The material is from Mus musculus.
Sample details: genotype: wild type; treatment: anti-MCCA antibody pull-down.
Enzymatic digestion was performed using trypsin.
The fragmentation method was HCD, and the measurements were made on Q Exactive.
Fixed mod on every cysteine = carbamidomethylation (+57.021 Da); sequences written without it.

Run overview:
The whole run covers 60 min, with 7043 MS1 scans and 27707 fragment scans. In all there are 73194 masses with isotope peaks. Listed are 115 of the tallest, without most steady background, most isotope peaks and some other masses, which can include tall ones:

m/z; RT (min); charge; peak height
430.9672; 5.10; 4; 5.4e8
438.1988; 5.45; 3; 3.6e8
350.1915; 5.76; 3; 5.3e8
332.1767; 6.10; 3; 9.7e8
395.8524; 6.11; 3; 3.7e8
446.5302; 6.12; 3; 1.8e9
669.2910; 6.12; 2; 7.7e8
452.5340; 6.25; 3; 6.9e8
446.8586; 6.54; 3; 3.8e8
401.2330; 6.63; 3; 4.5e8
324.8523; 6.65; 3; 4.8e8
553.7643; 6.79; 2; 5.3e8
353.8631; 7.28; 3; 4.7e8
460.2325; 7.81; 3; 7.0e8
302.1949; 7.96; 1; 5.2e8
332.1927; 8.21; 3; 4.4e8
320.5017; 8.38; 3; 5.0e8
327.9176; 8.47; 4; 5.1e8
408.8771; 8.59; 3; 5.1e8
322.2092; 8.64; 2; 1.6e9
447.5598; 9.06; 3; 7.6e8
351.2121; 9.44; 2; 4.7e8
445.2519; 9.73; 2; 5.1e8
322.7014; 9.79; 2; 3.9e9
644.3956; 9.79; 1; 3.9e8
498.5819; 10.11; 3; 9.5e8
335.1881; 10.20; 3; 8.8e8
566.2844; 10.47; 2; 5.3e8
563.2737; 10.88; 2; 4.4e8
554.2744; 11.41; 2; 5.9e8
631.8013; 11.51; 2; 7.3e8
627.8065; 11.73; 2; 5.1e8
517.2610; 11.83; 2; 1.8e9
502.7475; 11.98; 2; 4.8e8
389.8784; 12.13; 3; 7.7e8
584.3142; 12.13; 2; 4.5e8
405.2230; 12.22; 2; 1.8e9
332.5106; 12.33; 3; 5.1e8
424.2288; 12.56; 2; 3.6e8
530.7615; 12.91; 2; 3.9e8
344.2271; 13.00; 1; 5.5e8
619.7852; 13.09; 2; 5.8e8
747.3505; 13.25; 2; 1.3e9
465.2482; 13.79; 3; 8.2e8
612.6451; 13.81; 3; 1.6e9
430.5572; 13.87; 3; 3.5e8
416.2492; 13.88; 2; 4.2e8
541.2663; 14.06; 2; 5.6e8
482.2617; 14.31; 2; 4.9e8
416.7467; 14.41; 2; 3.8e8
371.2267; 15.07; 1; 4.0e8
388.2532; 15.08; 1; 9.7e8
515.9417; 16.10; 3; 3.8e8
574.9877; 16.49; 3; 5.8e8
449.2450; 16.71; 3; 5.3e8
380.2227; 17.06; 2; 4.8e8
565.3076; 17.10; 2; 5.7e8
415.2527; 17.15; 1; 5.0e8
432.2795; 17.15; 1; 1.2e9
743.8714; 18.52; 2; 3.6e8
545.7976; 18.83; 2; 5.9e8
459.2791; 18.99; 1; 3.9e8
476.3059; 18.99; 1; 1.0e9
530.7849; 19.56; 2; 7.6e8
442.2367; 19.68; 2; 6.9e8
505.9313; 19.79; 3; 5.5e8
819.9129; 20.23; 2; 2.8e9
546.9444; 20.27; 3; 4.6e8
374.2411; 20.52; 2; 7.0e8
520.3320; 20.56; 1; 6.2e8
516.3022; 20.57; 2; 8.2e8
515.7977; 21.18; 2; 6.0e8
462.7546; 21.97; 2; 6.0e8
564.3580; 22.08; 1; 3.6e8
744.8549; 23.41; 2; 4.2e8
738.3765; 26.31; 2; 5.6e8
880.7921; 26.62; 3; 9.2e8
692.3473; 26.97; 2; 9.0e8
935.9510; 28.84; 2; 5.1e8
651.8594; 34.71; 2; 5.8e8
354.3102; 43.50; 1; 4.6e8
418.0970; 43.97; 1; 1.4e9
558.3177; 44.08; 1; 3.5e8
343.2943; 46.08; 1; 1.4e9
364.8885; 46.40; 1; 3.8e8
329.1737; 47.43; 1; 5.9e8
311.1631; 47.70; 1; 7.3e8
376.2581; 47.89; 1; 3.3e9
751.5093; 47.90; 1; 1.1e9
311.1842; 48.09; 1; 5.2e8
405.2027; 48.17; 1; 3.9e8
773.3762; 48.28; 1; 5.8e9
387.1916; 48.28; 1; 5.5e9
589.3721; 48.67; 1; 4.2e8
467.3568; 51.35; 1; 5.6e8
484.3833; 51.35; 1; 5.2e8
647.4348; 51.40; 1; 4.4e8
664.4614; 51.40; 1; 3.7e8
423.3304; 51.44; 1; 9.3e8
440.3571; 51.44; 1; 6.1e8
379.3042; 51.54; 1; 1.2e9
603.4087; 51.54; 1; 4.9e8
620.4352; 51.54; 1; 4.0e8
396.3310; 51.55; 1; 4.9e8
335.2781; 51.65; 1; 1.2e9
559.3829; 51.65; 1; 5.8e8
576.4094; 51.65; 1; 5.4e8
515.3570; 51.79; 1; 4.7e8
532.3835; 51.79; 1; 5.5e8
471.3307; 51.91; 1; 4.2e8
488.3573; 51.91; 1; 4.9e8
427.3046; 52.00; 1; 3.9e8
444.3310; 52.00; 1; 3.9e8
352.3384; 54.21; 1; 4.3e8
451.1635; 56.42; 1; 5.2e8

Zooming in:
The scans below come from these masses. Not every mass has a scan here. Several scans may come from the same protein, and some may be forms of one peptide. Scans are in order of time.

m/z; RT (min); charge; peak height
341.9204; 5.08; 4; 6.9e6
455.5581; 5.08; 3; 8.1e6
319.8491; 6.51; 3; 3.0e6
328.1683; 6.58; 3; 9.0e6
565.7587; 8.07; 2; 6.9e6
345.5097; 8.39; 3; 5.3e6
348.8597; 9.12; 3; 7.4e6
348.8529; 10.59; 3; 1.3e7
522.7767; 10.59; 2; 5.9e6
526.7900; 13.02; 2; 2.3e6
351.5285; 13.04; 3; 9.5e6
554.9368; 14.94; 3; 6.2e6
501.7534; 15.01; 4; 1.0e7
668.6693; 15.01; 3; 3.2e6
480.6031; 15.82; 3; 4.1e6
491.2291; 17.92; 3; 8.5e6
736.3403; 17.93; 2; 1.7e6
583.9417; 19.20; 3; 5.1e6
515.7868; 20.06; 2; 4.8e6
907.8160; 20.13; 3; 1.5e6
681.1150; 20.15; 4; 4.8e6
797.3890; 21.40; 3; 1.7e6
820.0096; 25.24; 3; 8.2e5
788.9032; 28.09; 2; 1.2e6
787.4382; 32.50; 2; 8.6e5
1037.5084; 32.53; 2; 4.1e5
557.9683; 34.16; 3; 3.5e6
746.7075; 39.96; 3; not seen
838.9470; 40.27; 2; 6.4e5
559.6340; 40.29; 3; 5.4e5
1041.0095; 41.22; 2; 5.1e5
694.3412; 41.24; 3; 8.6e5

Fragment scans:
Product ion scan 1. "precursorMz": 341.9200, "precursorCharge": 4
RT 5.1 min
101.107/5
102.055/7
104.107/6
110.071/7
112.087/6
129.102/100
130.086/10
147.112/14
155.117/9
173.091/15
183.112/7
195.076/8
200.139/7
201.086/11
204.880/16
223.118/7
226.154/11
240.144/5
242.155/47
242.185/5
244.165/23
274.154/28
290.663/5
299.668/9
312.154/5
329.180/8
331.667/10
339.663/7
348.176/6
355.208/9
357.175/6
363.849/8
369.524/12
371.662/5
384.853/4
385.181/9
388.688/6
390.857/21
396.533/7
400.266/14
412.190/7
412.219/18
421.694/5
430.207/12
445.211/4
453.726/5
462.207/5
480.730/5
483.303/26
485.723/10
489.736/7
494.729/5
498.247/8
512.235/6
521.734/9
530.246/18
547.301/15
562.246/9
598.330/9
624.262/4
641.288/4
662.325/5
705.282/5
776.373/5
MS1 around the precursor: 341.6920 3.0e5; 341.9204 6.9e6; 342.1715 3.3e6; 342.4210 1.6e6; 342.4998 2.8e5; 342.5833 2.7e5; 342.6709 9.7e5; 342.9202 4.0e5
Assignments:
- Imm-K, 101.11
- Imm-E, 102.06
- Imm-R-NH3, 112.09
- y1-H2O, 129.10
- y1-NH3, 130.09
- y1, 147.11
- y2-H2O, 226.15
- y4-CH4SO^2+, 242.16
- b2, 242.19
- y2, 244.17
- y4^2+, 274.15
- y5-CH4SO^2+, 299.67
- internal KAE, 329.18
- y5^2+, 331.67
- y6^2+, 388.69
- y3, 400.27
- y7-CH4SO^2+, 430.21
- y7^2+, 462.21
- y4-CH4SO, 483.30
- y9-CH4SO^2+, 530.25
- y4, 547.30
- y9^2+, 562.25
- y5-CH4SO, 598.33
- y5, 662.33
- y6, 776.37
Rank 1: LKAEM[Oxidation]NDM[Oxidation]RPK
Match confidence: high
From: Dystrophin (Dmd, P11531)

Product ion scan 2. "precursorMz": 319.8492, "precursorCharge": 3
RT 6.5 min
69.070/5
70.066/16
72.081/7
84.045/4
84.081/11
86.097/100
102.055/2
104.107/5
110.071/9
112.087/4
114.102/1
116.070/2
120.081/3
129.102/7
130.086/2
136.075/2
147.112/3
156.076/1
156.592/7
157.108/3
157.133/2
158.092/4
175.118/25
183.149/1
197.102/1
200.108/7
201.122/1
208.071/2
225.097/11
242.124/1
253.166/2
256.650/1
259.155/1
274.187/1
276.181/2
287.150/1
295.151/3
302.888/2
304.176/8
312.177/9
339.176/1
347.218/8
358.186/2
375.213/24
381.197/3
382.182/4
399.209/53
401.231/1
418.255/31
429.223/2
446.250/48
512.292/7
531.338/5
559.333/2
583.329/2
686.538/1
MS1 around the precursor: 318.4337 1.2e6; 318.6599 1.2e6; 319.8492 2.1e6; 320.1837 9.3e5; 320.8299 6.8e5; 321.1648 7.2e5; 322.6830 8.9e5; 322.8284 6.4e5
Assignments:
- Imm-L/I, 86.10
- Imm-H, 110.07
- Imm-R-NH3, 112.09
- Imm-F, 120.08
- y2^2+, 156.59
- y1-H2O, 157.11
- y1-NH3, 158.09
- y1, 175.12
- internal SH-CO, 197.10
- y3^2+, 200.11
- internal IS, 201.12
- internal SH, 225.10
- y4^2+, 256.65
- a2, 276.18
- b2-NH3, 287.15
- y2-NH3, 295.15
- b2, 304.18
- y2, 312.18
- a3, 347.22
- b3-NH3, 358.19
- b3, 375.21
- y3-H2O, 381.20
- y3-NH3, 382.18
- y3, 399.21
- a4, 418.26
- b4-NH3, 429.22
- b4, 446.25
- y4, 512.29
- a5, 531.34
- b5, 559.33
- y5, 583.33
Rank 1: RFAAISHR
Match confidence: high
From: Dystrophin (Dmd, P11531)

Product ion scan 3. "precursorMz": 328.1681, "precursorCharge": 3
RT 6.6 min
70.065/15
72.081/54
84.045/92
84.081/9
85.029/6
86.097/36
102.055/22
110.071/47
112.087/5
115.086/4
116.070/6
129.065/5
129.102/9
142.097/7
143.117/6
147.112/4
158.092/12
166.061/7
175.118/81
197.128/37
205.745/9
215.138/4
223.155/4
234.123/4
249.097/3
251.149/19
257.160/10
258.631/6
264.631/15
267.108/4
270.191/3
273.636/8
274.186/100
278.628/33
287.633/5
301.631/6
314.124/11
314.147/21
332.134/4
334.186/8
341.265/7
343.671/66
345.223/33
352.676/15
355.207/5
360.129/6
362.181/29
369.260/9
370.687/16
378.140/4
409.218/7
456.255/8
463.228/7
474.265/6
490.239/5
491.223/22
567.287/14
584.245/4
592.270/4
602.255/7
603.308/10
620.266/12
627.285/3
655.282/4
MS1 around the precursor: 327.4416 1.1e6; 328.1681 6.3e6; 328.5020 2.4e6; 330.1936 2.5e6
Assignments:
- Imm-V, 72.08
- Imm-E-H2O, 84.05
- Imm-L/I, 86.10
- a1, 102.06
- Imm-H, 110.07
- Imm-R-NH3, 112.09
- y1-NH3, 158.09
- y1, 175.12
- a2, 215.14
- internal LH-CO, 223.16
- internal HE-H2O, 249.10
- internal LH, 251.15
- y2-NH3, 257.16
- internal HE, 267.11
- y2, 274.19
- y3, 345.22
- b3-H2O, 362.18
- y6^2+, 370.69
- y4-H2O, 456.26
- y4, 474.27
- b4-H2O, 491.22
- y5, 603.31
- b5-H2O, 620.27
Rank 1: ELHEEAVR
Match confidence: high
From: Dystrophin (Dmd, P11531)

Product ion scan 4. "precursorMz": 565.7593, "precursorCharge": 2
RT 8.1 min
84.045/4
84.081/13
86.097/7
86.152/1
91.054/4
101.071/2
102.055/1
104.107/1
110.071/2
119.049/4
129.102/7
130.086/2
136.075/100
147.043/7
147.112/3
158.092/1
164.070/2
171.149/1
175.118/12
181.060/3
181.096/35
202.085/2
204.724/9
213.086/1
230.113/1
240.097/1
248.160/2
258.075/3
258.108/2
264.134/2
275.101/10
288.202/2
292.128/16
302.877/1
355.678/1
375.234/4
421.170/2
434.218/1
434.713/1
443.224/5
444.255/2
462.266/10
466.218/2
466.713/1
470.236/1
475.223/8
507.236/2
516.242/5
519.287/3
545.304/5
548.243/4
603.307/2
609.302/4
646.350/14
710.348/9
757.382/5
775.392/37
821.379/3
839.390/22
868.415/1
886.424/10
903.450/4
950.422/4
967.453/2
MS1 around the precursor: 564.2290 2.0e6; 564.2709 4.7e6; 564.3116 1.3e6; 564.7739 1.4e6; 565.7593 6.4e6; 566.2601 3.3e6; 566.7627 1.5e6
Assignments:
- Imm-E-H2O, 84.05
- Imm-L/I, 86.10
- Imm-Q, 101.07
- Imm-E, 102.06
- Imm-Y, 136.08
- y1-NH3, 158.09
- y1, 175.12
- internal QE-CO, 230.11
- internal QE-H2O, 240.10
- internal QE, 258.11
- a2, 264.13
- b2-NH3, 275.10
- y2, 288.20
- b2, 292.13
- y6^2+, 355.68
- y3, 375.23
- b3, 421.17
- y4-H2O, 444.26
- y4, 462.27
- y8-H2O^2+, 475.22
- y5-CH4SO, 545.30
- y5, 609.30
- y6-CH4SO, 646.35
- y6, 710.35
- y7-CH4SO, 775.39
- y7-H2O, 821.38
- y7, 839.39
- y8-CH4SO, 903.45
- y8-NH3, 950.42
- y8, 967.45
Rank 1: YQETM[Oxidation]SSIR
Match confidence: high
From: Dystrophin (Dmd, P11531)

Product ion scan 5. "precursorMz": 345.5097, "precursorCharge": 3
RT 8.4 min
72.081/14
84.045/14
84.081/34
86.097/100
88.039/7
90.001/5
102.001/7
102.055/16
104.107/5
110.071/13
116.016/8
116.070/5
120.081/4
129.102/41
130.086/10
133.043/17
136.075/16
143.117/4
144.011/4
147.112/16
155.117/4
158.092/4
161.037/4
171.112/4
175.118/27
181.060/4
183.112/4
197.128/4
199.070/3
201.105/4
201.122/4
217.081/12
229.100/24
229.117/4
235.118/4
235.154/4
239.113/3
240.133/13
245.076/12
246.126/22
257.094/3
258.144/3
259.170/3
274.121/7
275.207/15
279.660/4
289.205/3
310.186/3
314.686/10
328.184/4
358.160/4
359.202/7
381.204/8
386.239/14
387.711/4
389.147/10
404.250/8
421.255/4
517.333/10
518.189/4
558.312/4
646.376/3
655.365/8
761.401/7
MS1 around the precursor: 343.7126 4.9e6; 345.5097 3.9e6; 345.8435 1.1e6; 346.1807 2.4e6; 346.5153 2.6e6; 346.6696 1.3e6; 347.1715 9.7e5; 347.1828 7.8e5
Assignments:
- Imm-E-H2O, 84.05
- Imm-K-NH3, 84.08
- Imm-L/I, 86.10
- Imm-D, 88.04
- Imm-E, 102.06
- y1-H2O, 129.10
- y1-NH3, 130.09
- a1, 133.04
- y1, 147.11
- internal LD-CO, 201.12
- internal DE-CO, 217.08
- internal LD, 229.12
- internal EK-H2O, 240.13
- internal DE, 245.08
- a2, 246.13
- internal EK, 258.14
- y4^2+, 259.17
- b2, 274.12
- y2, 275.21
- y5-H2O^2+, 314.69
- internal LDE, 358.16
- y6^2+, 381.20
- y3-H2O, 386.24
- b3, 389.15
- y3, 404.25
- y4, 517.33
- b4, 518.19
- y5, 646.38
- y6, 761.40
Rank 1: CLDEIEKK
Match confidence: high
From: Dystrophin (Dmd, P11531)

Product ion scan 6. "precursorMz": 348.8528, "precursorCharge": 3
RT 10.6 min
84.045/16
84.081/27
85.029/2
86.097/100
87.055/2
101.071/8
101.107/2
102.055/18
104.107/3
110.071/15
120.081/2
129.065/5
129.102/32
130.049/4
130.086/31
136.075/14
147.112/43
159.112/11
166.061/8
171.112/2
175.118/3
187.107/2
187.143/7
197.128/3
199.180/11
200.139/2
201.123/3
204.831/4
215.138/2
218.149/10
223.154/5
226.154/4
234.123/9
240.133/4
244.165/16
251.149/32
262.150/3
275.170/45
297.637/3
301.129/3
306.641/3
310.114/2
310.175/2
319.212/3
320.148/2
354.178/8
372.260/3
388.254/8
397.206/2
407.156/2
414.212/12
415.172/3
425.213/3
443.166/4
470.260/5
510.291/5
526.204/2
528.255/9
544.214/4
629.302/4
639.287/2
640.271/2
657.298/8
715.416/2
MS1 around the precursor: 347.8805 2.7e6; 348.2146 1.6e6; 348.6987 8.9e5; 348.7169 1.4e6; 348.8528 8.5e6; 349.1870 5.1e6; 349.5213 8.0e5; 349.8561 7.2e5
Assignments:
- Imm-E-H2O, 84.05
- Imm-K-NH3, 84.08
- Imm-L/I, 86.10
- Imm-N, 87.06
- internal GA-CO, 101.07
- Imm-K, 101.11
- Imm-E, 102.06
- Imm-H, 110.07
- internal GA, 129.07
- y1-H2O, 129.10
- y1-NH3, 130.09
- Imm-Y, 136.08
- y1, 147.11
- internal LG, 171.11
- y2-H2O, 200.14
- y2-NH3, 201.12
- y2, 218.15
- a2, 223.15
- b2, 251.15
- y3, 275.17
- internal HY, 301.13
- b5-H2O^2+, 320.15
- y4, 388.25
- internal YNE, 407.16
- b3, 414.21
- internal HYN, 415.17
- b4, 528.26
- internal HYNE, 544.21
- a5, 629.30
- b5-H2O, 639.29
- b5-NH3, 640.27
- b5, 657.30
Rank 1: LHYNELGAK
Match confidence: high
From: Dystrophin (Dmd, P11531)

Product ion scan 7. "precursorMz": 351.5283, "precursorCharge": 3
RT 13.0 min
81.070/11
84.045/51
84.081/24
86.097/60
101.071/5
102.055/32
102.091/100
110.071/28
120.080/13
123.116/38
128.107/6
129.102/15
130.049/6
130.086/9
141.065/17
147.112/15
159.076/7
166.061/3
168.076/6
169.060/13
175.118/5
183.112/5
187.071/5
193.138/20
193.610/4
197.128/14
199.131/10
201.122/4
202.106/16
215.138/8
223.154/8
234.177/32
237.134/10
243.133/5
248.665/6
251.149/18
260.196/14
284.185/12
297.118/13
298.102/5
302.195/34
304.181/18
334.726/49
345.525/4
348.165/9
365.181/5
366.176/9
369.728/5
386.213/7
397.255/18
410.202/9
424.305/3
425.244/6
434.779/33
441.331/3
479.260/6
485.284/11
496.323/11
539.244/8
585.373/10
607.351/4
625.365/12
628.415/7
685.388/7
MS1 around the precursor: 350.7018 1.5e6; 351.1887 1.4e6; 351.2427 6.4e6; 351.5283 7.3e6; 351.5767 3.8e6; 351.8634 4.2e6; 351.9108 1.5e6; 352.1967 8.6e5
Assignments:
- Imm-E-H2O, 84.05
- Imm-K-NH3, 84.08
- Imm-L/I, 86.10
- a1, 101.07
- Imm-E, 102.06
- Imm-H, 110.07
- y1-H2O, 129.10
- y1-NH3, 130.09
- y1, 147.11
- b2-H2O, 168.08
- b2-NH3, 169.06
- y3^2+, 199.13
- y4^2+, 248.67
- y2, 260.20
- b3-H2O, 297.12
- b3-NH3, 298.10
- y5-H2O^2+, 304.18
- precursor-H2O^3+, 345.53
- internal EVH-H2O, 348.17
- internal EVH, 366.18
- y6^2+, 369.73
- y3, 397.26
- b4-H2O, 410.20
- y7-H2O^2+, 425.24
- internal LEVH, 479.26
- y4, 496.32
- b5-H2O, 539.24
- y5-H2O, 607.35
- y5, 625.37
Rank 1: QGELEVHLK
Match confidence: high
From: Dystrophin (Dmd, P11531)

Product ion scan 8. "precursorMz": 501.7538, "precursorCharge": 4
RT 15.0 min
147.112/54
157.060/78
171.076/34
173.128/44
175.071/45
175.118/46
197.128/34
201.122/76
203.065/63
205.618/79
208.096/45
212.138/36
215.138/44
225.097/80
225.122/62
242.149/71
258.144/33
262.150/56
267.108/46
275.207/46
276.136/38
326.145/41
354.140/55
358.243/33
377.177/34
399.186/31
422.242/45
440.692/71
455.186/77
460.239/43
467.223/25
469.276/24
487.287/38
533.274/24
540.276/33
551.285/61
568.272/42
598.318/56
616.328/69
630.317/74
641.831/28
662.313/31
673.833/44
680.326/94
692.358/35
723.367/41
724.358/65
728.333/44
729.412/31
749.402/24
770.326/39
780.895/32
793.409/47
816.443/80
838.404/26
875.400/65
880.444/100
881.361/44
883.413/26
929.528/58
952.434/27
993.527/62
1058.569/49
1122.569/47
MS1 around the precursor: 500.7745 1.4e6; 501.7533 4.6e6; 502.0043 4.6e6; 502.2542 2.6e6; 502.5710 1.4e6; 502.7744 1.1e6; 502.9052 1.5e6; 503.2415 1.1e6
Assignments:
- y1, 147.11
- b2-NH3, 225.12
- b2, 242.15
- y2, 275.21
- internal TSH, 326.15
- internal SHE, 354.14
- y3-CH4SO, 358.24
- y3, 422.24
- internal TSHE, 455.19
- internal SHEI, 467.22
- y4-CH4SO, 487.29
- y4-H2O, 533.27
- y4, 551.29
- y10-CH4SO^2+, 598.32
- y5-CH4SO, 616.33
- y10^2+, 630.32
- y11-CH4SO^2+, 641.83
- y5-H2O, 662.31
- y11^2+, 673.83
- y5, 680.33
- y12-CH4SO^2+, 692.36
- y12^2+, 724.36
- y6-CH4SO, 729.41
- y13^2+, 780.90
- y6, 793.41
- y7-CH4SO, 816.44
- y14^2+, 838.40
- y7, 880.44
- y8-CH4SO, 929.53
- y8, 993.53
- y9-CH4SO, 1058.57
- y9, 1122.57
Rank 1: IQSDLTSHEISLEEM[Oxidation]KK
Match confidence: high
From: Dystrophin (Dmd, P11531)

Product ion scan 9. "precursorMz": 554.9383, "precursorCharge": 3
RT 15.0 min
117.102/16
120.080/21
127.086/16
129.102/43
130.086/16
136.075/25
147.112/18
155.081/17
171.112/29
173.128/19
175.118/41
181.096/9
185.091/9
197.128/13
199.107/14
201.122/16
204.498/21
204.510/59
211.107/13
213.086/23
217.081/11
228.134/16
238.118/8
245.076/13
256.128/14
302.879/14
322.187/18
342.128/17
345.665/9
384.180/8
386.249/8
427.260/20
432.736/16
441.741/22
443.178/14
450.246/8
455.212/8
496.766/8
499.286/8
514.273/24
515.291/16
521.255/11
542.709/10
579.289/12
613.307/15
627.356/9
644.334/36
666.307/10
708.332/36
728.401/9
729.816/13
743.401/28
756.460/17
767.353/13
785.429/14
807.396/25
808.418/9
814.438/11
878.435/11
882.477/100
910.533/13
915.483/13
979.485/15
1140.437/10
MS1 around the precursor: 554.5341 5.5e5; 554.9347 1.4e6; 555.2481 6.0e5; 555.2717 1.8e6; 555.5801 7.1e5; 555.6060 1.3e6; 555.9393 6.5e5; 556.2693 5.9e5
Assignments:
- a2, 171.11
- y1, 175.12
- b2-H2O, 181.10
- b2, 199.11
- internal PDE, 342.13
- y5-H2O^2+, 345.67
- y3-CH4SO, 386.25
- b4, 443.18
- y3, 450.25
- internal PDEL, 455.21
- y4-CH4SO, 515.29
- y13^3+, 521.26
- y4, 579.29
- y5-CH4SO, 644.33
- b6-H2O, 666.31
- y5, 708.33
- y6-CH4SO, 743.40
- b7-H2O, 767.35
- y6, 807.40
- y7-CH4SO, 814.44
- y7, 878.44
- y8-CH4SO, 915.48
- y8, 979.49
Rank 1: TPDELQTAVEEM[Oxidation]KR
Match confidence: high
From: Dystrophin (Dmd, P11531)

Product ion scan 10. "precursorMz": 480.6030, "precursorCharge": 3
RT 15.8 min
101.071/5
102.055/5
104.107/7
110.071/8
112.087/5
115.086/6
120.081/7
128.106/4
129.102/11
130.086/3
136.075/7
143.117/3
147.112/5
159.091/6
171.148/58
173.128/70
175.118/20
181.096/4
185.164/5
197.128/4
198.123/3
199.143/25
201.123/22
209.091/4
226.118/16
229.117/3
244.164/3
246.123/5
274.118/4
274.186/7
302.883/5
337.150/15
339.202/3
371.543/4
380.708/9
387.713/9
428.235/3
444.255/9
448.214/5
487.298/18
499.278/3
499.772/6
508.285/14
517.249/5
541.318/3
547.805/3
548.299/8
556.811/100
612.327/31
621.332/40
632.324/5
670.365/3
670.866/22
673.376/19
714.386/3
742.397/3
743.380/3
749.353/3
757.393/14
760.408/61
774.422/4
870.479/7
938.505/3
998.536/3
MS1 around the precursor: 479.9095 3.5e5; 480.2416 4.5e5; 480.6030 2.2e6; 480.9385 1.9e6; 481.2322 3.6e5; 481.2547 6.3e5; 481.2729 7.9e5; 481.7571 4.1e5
Assignments:
- Imm-Q, 101.07
- Imm-E, 102.06
- Imm-R-NH3, 112.09
- a2, 171.15
- internal IS-CO, 173.13
- y1, 175.12
- internal PQ-CO, 198.12
- b2, 199.14
- internal IS, 201.12
- internal PQ, 226.12
- internal VE, 229.12
- internal PQI, 339.20
- y9^3+, 371.54
- y6^2+, 387.71
- y3-NH3, 428.24
- y7^2+, 444.26
- y8-H2O^2+, 499.28
- y8-NH3^2+, 499.77
- y8^2+, 508.29
- y4-NH3, 541.32
- y9-H2O^2+, 547.81
- y9-NH3^2+, 548.30
- y9^2+, 556.81
- y10-H2O^2+, 612.33
- y10^2+, 621.33
- y5-NH3, 670.37
- y11^2+, 670.87
- y6-NH3, 757.39
- y6, 774.42
- y7-NH3, 870.48
- y8-NH3, 998.54
Rank 1: VVEPQISELNRR
Match confidence: high
From: Dystrophin (Dmd, P11531)

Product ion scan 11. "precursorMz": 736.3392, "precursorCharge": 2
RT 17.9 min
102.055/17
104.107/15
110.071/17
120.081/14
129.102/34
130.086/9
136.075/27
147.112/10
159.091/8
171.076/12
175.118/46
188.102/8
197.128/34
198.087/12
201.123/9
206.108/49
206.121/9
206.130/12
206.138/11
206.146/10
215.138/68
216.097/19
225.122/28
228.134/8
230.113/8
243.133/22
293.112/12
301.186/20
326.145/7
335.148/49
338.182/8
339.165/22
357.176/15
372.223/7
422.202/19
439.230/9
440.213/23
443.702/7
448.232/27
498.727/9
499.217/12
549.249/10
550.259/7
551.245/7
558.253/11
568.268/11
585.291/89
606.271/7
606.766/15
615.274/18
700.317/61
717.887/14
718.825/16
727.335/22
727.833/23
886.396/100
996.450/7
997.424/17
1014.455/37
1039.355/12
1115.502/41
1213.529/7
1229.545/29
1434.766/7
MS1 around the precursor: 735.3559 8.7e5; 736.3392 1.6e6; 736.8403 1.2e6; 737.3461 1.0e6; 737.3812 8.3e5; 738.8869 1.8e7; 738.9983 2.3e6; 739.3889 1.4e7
Assignments:
- a1, 102.06
- Imm-H, 110.07
- Imm-W, 159.09
- y1, 175.12
- internal NT-CO, 188.10
- internal NT-H2O, 198.09
- a2, 215.14
- internal NT, 216.10
- b2-H2O, 225.12
- internal LN, 228.13
- internal TQ, 230.11
- b2, 243.13
- y2, 335.15
- b3-H2O, 339.17
- b3, 357.18
- b4-H2O, 440.21
- y6^2+, 443.70
- y3, 448.23
- y7-H2O^2+, 498.73
- y7-NH3^2+, 499.22
- y8-H2O^2+, 549.25
- y8^2+, 558.25
- b5-H2O, 568.27
- y4, 585.29
- y9-H2O^2+, 606.27
- y9-NH3^2+, 606.77
- y9^2+, 615.27
- y5, 700.32
- precursor-H2O^2+, 727.34
- precursor-H2O^2+ 13C, 727.83
- y6, 886.40
- y7-H2O, 996.45
- y7-NH3, 997.42
- y7, 1014.46
- y8, 1115.50
- y9, 1229.55
Rank 1: ELNTQWDHICR
Match confidence: high
From: Dystrophin (Dmd, P11531)

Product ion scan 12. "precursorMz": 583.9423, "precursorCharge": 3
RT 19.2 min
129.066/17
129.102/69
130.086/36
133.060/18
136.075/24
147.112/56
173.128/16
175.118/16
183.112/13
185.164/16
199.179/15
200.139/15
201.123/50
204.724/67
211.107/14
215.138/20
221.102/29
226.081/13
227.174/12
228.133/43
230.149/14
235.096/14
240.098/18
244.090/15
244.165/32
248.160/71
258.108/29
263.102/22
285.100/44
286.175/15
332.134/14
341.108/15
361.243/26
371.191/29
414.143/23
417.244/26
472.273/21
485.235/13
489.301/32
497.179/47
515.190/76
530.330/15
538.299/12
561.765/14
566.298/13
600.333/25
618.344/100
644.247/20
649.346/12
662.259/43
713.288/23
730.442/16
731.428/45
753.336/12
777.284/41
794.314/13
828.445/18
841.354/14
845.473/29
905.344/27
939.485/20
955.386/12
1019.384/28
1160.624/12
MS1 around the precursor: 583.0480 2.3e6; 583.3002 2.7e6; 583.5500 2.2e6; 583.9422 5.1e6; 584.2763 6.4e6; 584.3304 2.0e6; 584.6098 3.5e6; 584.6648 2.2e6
Assignments:
- y1-H2O, 129.10
- y1-NH3, 130.09
- y1, 147.11
- internal NI-CO, 200.14
- internal IT, 215.14
- b2-CH4SO, 221.10
- internal NI, 228.13
- y2-H2O, 230.15
- internal EQ-H2O, 240.10
- internal DQ, 244.09
- y2, 248.16
- internal EQ, 258.11
- internal FD, 263.10
- b2, 285.10
- y3, 361.24
- internal IEQ, 371.19
- b3, 414.14
- y4-NH3, 472.27
- internal QNIE, 485.24
- y4, 489.30
- b4-H2O, 497.18
- b4, 515.19
- y5-H2O, 600.33
- y5, 618.34
- b5-H2O, 644.25
- b5, 662.26
- b6-CH4SO, 713.29
- y6, 731.43
- b6, 777.28
- y7-NH3, 828.45
- y7, 845.47
- b7, 905.34
- b8-CH4SO, 955.39
- b8, 1019.38
Rank 1: HM[Oxidation]ETFDQNIEQITK
Match confidence: high
From: Dystrophin (Dmd, P11531)

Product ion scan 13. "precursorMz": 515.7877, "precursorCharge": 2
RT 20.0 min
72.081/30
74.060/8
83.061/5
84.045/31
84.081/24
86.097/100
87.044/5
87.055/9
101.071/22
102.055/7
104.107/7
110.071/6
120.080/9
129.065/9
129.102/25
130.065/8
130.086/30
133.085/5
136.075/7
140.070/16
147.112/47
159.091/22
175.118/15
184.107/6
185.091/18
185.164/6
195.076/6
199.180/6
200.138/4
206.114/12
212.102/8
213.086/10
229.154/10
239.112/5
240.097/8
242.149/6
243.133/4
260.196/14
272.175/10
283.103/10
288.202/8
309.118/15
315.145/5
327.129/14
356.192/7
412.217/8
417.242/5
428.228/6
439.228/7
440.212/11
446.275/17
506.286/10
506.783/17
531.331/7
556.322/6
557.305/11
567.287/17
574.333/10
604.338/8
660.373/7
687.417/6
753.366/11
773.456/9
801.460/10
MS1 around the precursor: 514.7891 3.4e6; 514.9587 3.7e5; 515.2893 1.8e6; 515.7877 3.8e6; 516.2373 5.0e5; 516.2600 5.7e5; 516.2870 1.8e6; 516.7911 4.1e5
Assignments:
- Imm-T, 74.06
- Imm-Q-NH3, 84.05
- Imm-K-NH3, 84.08
- Imm-L/I, 86.10
- Imm-N, 87.06
- a1, 101.07
- y1-H2O, 129.10
- y1-NH3, 130.09
- y1, 147.11
- Imm-W, 159.09
- b2-H2O, 212.10
- b2-NH3, 213.09
- internal LQ, 242.15
- y2, 260.20
- internal QW, 315.15
- b3-NH3, 327.13
- internal NLQ, 356.19
- internal LQW, 428.23
- b4-H2O, 439.23
- b4-NH3, 440.21
- y3, 446.28
- precursor-H2O^2+, 506.78
- y4-H2O, 556.32
- y4-NH3, 557.31
- b5-H2O, 567.29
- y4, 574.33
- y5, 687.42
- b6-H2O, 753.37
- y6, 801.46
Rank 1: QTNLQWIK
Match confidence: high
From: Dystrophin (Dmd, P11531)

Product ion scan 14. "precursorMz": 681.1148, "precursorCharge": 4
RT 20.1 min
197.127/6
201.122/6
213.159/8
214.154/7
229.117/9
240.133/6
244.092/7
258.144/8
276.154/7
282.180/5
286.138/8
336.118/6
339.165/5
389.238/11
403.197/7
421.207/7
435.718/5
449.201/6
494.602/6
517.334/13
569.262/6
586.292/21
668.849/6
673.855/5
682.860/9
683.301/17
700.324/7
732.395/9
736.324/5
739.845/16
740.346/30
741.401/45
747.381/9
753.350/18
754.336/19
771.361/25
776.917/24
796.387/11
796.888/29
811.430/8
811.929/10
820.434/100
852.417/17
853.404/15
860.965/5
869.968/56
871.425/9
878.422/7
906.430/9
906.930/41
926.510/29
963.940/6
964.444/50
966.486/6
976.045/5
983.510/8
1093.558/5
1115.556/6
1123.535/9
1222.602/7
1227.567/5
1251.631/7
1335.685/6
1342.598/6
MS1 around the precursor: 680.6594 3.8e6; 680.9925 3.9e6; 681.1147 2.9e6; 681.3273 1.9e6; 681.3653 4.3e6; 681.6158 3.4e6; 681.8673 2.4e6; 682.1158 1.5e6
Assignments:
- internal VL, 213.16
- a2, 214.15
- internal NE, 244.09
- y2-H2O, 258.14
- y2, 276.15
- internal API, 282.18
- b3-NH3, 339.17
- y3, 389.24
- y12^3+, 494.60
- y4, 517.33
- b7-NH3, 683.30
- b7, 700.32
- y12-H2O^2+, 732.40
- y12^2+, 741.40
- b8-H2O, 753.35
- b8-NH3, 754.34
- b8, 771.36
- y13^2+, 776.92
- y14-H2O^2+, 811.43
- y14-NH3^2+, 811.93
- y14^2+, 820.43
- b9-H2O, 852.42
- b9-NH3, 853.40
- y15-H2O^2+, 860.97
- y15^2+, 869.97
- y16^2+, 926.51
- b10-NH3, 966.49
- y17^2+, 976.05
- b10, 983.51
- y9, 1115.56
Rank 1: QLNETGGAVLVSAPIRPEEQDKLEK
Match confidence: high
From: Dystrophin (Dmd, P11531)

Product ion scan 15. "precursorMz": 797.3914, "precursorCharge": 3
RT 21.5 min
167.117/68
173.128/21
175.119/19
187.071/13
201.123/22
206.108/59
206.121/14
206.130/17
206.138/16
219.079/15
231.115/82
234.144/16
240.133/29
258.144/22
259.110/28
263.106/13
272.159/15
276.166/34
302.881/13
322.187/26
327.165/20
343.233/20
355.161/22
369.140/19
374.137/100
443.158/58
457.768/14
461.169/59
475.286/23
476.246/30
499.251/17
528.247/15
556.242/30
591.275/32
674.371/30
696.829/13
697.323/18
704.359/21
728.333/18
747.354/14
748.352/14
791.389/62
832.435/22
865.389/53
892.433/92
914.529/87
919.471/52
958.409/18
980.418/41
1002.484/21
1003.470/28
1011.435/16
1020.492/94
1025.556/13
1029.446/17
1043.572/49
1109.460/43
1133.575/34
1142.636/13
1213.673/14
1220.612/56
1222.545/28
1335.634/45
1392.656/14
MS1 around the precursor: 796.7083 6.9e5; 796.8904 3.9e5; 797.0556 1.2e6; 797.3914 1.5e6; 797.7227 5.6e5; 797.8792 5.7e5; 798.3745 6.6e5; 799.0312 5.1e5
Assignments:
- y2, 234.14
- internal GLS-H2O, 240.13
- internal GLS, 258.14
- internal PTQ, 327.17
- b4-NH3, 369.14
- y8^2+, 457.77
- y4, 475.29
- b5, 499.25
- y8, 914.53
- b10, 958.41
- b11-H2O, 1011.44
- y9-H2O, 1025.56
- b11, 1029.45
- y9, 1043.57
- y10, 1142.64
- y11, 1213.67
Rank 1: QAEGLSEN[Deamidated]GAAM[Oxidation]AVEPTQIQLSK isolated at M+1
Match confidence: fairly high
From: Dystrophin (Dmd, P11531)

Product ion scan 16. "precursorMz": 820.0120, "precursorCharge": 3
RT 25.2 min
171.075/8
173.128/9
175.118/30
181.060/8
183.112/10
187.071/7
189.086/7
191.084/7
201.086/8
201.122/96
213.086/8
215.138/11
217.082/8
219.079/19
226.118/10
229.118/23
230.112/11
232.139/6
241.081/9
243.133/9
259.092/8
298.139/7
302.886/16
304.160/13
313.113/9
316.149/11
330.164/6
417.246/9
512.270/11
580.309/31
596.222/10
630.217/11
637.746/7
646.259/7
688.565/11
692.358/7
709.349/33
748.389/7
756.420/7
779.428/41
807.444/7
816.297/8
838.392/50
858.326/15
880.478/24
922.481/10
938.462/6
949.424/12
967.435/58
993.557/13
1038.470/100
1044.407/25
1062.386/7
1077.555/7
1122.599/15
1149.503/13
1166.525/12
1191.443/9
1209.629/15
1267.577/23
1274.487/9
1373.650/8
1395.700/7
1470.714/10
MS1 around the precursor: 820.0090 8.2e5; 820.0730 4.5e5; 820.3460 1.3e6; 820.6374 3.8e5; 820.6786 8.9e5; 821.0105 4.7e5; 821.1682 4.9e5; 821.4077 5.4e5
Assignments:
- y1, 175.12
- internal SE-CO, 189.09
- internal AE, 201.09
- a2, 201.12
- internal LE-CO, 215.14
- internal SE, 217.08
- b2, 229.12
- internal TQ, 230.11
- internal EE-H2O, 241.08
- internal LE, 243.13
- internal EE, 259.09
- b3-H2O, 298.14
- y2, 304.16
- b3, 316.15
- internal LSE, 330.16
- y3, 417.25
- y4, 580.31
- b9^2+, 596.22
- b10-H2O^2+, 637.75
- y5, 709.35
- y6, 838.39
- b7, 858.33
- y7-H2O, 949.42
- y7, 967.44
- y8, 1038.47
- b8, 1044.41
- y9-NH3, 1149.50
- y9, 1166.53
- b9, 1191.44
- y10, 1267.58
- b10-H2O, 1274.49
Rank 1: DLSEM[Oxidation]HEWM[Oxidation]TQAEEEYLER
Match confidence: high
From: Dystrophin (Dmd, P11531)

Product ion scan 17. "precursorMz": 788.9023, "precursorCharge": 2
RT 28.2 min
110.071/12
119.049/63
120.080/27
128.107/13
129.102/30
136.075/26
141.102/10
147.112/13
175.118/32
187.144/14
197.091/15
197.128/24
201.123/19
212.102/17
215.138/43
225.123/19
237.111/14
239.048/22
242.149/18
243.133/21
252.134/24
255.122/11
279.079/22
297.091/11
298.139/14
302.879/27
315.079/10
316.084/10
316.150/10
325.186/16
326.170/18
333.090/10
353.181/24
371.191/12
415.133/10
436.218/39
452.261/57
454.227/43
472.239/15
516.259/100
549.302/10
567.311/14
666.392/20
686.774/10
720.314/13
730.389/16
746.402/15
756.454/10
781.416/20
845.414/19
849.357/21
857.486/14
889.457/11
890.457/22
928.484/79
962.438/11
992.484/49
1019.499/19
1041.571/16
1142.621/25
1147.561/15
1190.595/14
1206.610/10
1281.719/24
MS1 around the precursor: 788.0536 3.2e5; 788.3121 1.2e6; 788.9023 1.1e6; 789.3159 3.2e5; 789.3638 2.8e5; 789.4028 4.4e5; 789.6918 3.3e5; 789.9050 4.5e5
Assignments:
- Imm-F, 120.08
- y1, 175.12
- a2, 215.14
- b2-H2O, 225.12
- b2, 243.13
- b3-H2O, 353.18
- b3, 371.19
- y4-CH4SO, 452.26
- b4-H2O, 454.23
- b4, 472.24
- y4, 516.26
- b5-H2O, 567.31
- y6-CH4SO, 666.39
- y6, 730.39
- y7-CH4SO, 781.42
- y7, 845.41
- y8-CH4SO, 928.48
- y8, 992.48
- y9-CH4SO, 1041.57
- y10-CH4SO, 1142.62
- y10, 1206.61
Rank 1: ELQTIFDTLPPM[Oxidation]R
Match confidence: high
From: Dystrophin (Dmd, P11531)

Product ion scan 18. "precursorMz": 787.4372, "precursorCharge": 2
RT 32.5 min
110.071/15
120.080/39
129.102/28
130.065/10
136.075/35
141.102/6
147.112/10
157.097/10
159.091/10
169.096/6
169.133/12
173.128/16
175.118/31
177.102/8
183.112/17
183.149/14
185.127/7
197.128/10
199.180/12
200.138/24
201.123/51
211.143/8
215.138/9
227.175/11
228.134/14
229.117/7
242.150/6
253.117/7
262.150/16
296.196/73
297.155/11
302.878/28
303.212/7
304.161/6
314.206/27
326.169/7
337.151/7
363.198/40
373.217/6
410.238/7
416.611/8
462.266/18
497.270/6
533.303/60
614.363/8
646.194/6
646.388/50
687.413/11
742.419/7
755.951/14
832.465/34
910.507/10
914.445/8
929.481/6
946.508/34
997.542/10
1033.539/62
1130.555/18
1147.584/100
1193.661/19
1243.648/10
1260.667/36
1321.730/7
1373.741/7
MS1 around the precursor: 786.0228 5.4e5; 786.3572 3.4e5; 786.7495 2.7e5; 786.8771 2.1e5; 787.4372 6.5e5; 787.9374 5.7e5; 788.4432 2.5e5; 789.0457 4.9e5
Assignments:
- Imm-W, 159.09
- a2, 173.13
- y1, 175.12
- b2-H2O, 183.11
- internal IA, 185.13
- internal LL-CO, 199.18
- internal LN-CO, 200.14
- b2, 201.12
- internal LL, 227.18
- internal LN, 228.13
- y2, 262.15
- b3-H2O, 296.20
- b3, 314.21
- y3, 363.20
- y4, 462.27
- y5, 533.30
- y6, 646.39
- y7, 832.47
- y8-NH3, 929.48
- y8, 946.51
- y9, 1033.54
- y10-NH3, 1130.56
- y10, 1147.58
- b11-H2O, 1193.66
- y11-NH3, 1243.65
- y11, 1260.67
- y12, 1373.74
Rank 1: LSLLNSNWIAVTSR
Match confidence: high
From: Dystrophin (Dmd, P11531)

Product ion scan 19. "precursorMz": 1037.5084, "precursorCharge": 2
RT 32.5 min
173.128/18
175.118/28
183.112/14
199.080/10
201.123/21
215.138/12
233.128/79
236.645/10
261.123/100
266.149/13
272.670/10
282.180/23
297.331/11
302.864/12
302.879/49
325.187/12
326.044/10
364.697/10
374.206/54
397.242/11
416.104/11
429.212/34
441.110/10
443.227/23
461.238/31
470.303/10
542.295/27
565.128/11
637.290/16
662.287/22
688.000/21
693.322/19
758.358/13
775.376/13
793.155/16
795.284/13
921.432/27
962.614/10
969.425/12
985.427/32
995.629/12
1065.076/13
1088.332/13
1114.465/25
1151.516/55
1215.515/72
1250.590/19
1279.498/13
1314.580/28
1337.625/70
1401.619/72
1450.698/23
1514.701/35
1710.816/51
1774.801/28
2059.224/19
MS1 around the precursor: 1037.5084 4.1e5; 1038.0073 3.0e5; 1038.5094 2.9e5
Assignments:
- a2, 173.13
- y1, 175.12
- b2-H2O, 183.11
- b2, 201.12
- b3-H2O, 282.18
- internal PYL, 374.21
- b4, 397.24
- internal PYLS, 461.24
- b5-H2O, 542.30
- y5, 693.32
- y7-CH4SO, 921.43
- y7, 985.43
- y8, 1114.47
- y9-CH4SO, 1151.52
- y9, 1215.52
- y10-CH4SO, 1250.59
- y10, 1314.58
- y11-CH4SO, 1337.63
- y11, 1401.62
- y12-CH4SO, 1450.70
- y12, 1514.70
- y14-CH4SO, 1710.82
- y14, 1774.80
Rank 1: LSVPYLSVTEYEIM[Oxidation]EER
Match confidence: high
From: Dystrophin (Dmd, P11531)

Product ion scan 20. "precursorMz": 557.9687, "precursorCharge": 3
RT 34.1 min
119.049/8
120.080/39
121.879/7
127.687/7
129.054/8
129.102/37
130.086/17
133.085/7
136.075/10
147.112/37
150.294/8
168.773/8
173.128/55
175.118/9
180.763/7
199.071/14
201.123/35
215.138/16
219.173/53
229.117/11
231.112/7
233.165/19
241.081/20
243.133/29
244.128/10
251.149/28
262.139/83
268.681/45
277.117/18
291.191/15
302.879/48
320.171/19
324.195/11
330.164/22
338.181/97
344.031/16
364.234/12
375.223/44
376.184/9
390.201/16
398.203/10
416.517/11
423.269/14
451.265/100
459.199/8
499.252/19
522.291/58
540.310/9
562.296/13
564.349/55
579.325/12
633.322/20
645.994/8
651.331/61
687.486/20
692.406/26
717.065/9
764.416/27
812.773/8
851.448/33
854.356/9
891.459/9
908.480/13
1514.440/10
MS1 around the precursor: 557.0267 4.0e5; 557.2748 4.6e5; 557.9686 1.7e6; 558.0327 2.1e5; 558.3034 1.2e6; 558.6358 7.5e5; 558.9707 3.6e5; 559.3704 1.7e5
Assignments:
- Imm-F, 120.08
- y1-H2O, 129.10
- y1-NH3, 130.09
- y1, 147.11
- a2, 173.13
- b2, 201.12
- internal LE-CO, 215.14
- internal ID, 229.12
- internal LE, 243.13
- y2-H2O, 244.13
- internal LH, 251.15
- y2, 262.14
- internal EF, 277.12
- b3-H2O, 320.17
- internal ESL, 330.16
- b3, 338.18
- internal LHL, 364.23
- y3, 375.22
- internal FID, 376.18
- internal LEF, 390.20
- a4, 423.27
- b4, 451.27
- y4, 522.29
- b5, 564.35
- y5-H2O, 633.32
- y5, 651.33
- b6, 692.41
- y6, 764.42
- y7, 851.45
- b8-NH3, 891.46
- b8, 908.48
Rank 1: SLHLIQESLEFIDK
Match confidence: high
From: Dystrophin (Dmd, P11531)

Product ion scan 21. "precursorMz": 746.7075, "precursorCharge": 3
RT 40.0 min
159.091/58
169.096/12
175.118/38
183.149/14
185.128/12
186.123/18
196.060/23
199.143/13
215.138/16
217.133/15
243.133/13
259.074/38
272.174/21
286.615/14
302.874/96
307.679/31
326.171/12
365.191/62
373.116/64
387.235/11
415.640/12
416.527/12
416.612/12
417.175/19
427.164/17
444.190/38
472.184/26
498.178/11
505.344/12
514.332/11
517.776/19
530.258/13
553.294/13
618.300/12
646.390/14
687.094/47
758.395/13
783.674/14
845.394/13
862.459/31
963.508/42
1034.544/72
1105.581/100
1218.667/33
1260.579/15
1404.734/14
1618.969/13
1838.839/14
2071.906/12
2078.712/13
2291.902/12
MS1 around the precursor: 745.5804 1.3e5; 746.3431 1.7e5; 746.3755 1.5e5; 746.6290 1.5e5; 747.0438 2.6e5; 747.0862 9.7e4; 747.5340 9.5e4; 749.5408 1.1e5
Assignments:
- Imm-W, 159.09
- y1, 175.12
- internal LA, 185.13
- internal LT, 215.14
- internal EL, 243.13
- b2-H2O, 259.07
- b3-H2O, 373.12
- y3-NH3, 387.24
- internal TEW, 417.18
- b4-H2O, 472.18
- y9^2+, 517.78
- internal LTEW, 530.26
- y10^2+, 553.29
- y5, 646.39
- y13-H2O^2+, 758.40
- y7, 862.46
- y8, 963.51
- y9, 1034.54
- y10, 1105.58
- y11, 1218.67
- y12, 1404.73
Rank 1: EM[Oxidation]NVLTEWLAATDTELTKR isolated at M+1
Match confidence: fairly high
From: Dystrophin (Dmd, P11531)

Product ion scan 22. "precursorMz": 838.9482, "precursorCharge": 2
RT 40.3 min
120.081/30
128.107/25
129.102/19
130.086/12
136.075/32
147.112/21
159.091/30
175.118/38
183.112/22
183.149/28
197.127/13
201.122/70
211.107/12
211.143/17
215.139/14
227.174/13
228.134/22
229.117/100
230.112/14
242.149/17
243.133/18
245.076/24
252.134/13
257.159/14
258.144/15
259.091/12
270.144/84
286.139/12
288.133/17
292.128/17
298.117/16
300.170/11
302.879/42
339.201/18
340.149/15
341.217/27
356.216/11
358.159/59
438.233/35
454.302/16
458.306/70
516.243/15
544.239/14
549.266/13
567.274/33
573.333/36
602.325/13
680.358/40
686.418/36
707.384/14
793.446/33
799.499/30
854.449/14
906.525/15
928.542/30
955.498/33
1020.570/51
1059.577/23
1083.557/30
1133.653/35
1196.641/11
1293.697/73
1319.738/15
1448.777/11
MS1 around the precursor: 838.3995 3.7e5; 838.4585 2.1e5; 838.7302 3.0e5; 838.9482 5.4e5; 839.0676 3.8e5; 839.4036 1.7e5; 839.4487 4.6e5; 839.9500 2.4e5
Assignments:
- y1-H2O, 129.10
- y1-NH3, 130.09
- Imm-Y, 136.08
- y1, 147.11
- Imm-W, 159.09
- a2, 201.12
- b2-H2O, 211.11
- b2, 229.12
- y2-H2O, 257.16
- y2-NH3, 258.14
- b3-H2O, 340.15
- internal LNL, 341.22
- internal LLE, 356.22
- b3, 358.16
- y3, 438.23
- internal LNLL, 454.30
- a4, 516.24
- b4, 544.24
- y4-H2O, 549.27
- y4, 567.27
- y5, 680.36
- y6, 793.45
- y7, 906.53
- y8, 1020.57
- y9, 1133.65
- y10, 1319.74
- y11, 1448.78
Rank 1: VEEWLNLLLEYQK
Match confidence: high
From: Dystrophin (Dmd, P11531)

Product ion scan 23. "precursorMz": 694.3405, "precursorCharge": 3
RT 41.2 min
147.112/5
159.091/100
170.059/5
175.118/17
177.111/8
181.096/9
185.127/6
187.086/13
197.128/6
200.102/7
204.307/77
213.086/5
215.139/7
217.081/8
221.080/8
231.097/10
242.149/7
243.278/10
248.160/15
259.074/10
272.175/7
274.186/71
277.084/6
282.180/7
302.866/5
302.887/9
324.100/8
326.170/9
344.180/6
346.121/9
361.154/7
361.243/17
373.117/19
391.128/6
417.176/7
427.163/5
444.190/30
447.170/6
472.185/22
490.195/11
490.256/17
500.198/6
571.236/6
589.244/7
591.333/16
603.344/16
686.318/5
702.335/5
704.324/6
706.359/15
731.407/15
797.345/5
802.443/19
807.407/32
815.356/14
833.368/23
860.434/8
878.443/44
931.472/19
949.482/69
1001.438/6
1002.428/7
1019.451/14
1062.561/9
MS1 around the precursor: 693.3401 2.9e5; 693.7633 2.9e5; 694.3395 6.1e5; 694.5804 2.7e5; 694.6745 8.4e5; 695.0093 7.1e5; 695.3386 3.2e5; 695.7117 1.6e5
Assignments:
- y1, 147.11
- Imm-W, 159.09
- internal LA, 185.13
- internal LT-H2O, 197.13
- b2-CH4SO, 213.09
- internal LT, 215.14
- internal TD, 217.08
- internal TE, 231.10
- y2, 248.16
- b2-H2O, 259.07
- b2, 277.08
- internal LTE-H2O, 326.17
- internal LTE, 344.18
- internal DTE, 346.12
- internal M[Oxidation]NV, 361.15
- y3, 361.24
- b3-H2O, 373.12
- b3, 391.13
- internal TEW, 417.18
- internal TDTE, 447.17
- b4-H2O, 472.19
- b4, 490.20
- y5, 591.33
- b6-H2O, 686.32
- b6, 704.32
- y6, 706.36
- y7, 807.41
- b7-H2O, 815.36
- b7, 833.37
- y8-H2O, 860.43
- y8, 878.44
- y9-H2O, 931.47
- y9, 949.48
- b8-H2O, 1001.44
- b8-NH3, 1002.43
- b8, 1019.45
- y10, 1062.56
Rank 1: EM[Oxidation]NVLTEWLAATDTELTK
Match confidence: high
From: Dystrophin (Dmd, P11531)

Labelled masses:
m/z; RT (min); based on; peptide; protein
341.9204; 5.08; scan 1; LKAEM[Oxidation]NDM[Oxidation]RPK; Dmd
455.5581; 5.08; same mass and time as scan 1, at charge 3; LKAEM[Oxidation]NDM[Oxidation]RPK; Dmd
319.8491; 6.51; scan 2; RFAAISHR; Dmd
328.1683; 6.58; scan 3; ELHEEAVR; Dmd
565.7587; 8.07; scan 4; YQETM[Oxidation]SSIR; Dmd
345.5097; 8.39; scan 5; CLDEIEKK; Dmd
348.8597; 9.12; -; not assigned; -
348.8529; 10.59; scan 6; LHYNELGAK; Dmd
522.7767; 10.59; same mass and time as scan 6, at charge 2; LHYNELGAK; Dmd
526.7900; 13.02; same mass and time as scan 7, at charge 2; QGELEVHLK; Dmd
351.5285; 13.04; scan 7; QGELEVHLK; Dmd
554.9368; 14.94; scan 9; TPDELQTAVEEM[Oxidation]KR; Dmd
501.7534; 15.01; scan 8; IQSDLTSHEISLEEM[Oxidation]KK; Dmd
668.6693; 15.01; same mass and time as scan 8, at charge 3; IQSDLTSHEISLEEM[Oxidation]KK; Dmd
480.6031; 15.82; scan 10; VVEPQISELNRR; Dmd
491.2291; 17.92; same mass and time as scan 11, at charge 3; ELNTQWDHICR; Dmd
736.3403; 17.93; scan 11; ELNTQWDHICR; Dmd
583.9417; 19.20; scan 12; HM[Oxidation]ETFDQNIEQITK; Dmd
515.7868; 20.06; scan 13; QTNLQWIK; Dmd
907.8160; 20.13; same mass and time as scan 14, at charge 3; QLNETGGAVLVSAPIRPEEQDKLEK; Dmd
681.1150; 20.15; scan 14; QLNETGGAVLVSAPIRPEEQDKLEK; Dmd
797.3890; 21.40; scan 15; QAEGLSEN[Deamidated]GAAM[Oxidation]AVEPTQIQLSK isolated at M+1; Dmd
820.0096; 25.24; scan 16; DLSEM[Oxidation]HEWM[Oxidation]TQAEEEYLER; Dmd
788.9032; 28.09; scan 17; ELQTIFDTLPPM[Oxidation]R; Dmd
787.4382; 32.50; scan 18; LSLLNSNWIAVTSR; Dmd
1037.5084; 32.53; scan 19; LSVPYLSVTEYEIM[Oxidation]EER; Dmd
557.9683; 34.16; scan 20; SLHLIQESLEFIDK; Dmd
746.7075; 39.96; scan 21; EM[Oxidation]NVLTEWLAATDTELTKR isolated at M+1; Dmd
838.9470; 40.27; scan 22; VEEWLNLLLEYQK; Dmd
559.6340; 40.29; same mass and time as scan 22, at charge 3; VEEWLNLLLEYQK; Dmd
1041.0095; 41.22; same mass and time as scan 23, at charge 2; EM[Oxidation]NVLTEWLAATDTELTK; Dmd
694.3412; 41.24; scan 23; EM[Oxidation]NVLTEWLAATDTELTK; Dmd

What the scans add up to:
- Scans 1, 2, 3, 4, 5, 6, 7, 8, 9, 10, 11, 12, 13, 14, 15, 16, 17, 18, 19, 20, 21, 22 and 23: 23 peptides of Dystrophin (Dmd, P11531). These scans cover residues 933-954, 964-980, 1135-1145, 1167-1185, 1191-1204, 1355-1362, 1380-1393, 1415-1431, 1552-1560, 1581-1599, 1655-1695, 1722-1732, 1754-1772, 1894-1901, 1934-1956, 2269-2293, 2297-2304 and 2313-2321 of its 3678 residues.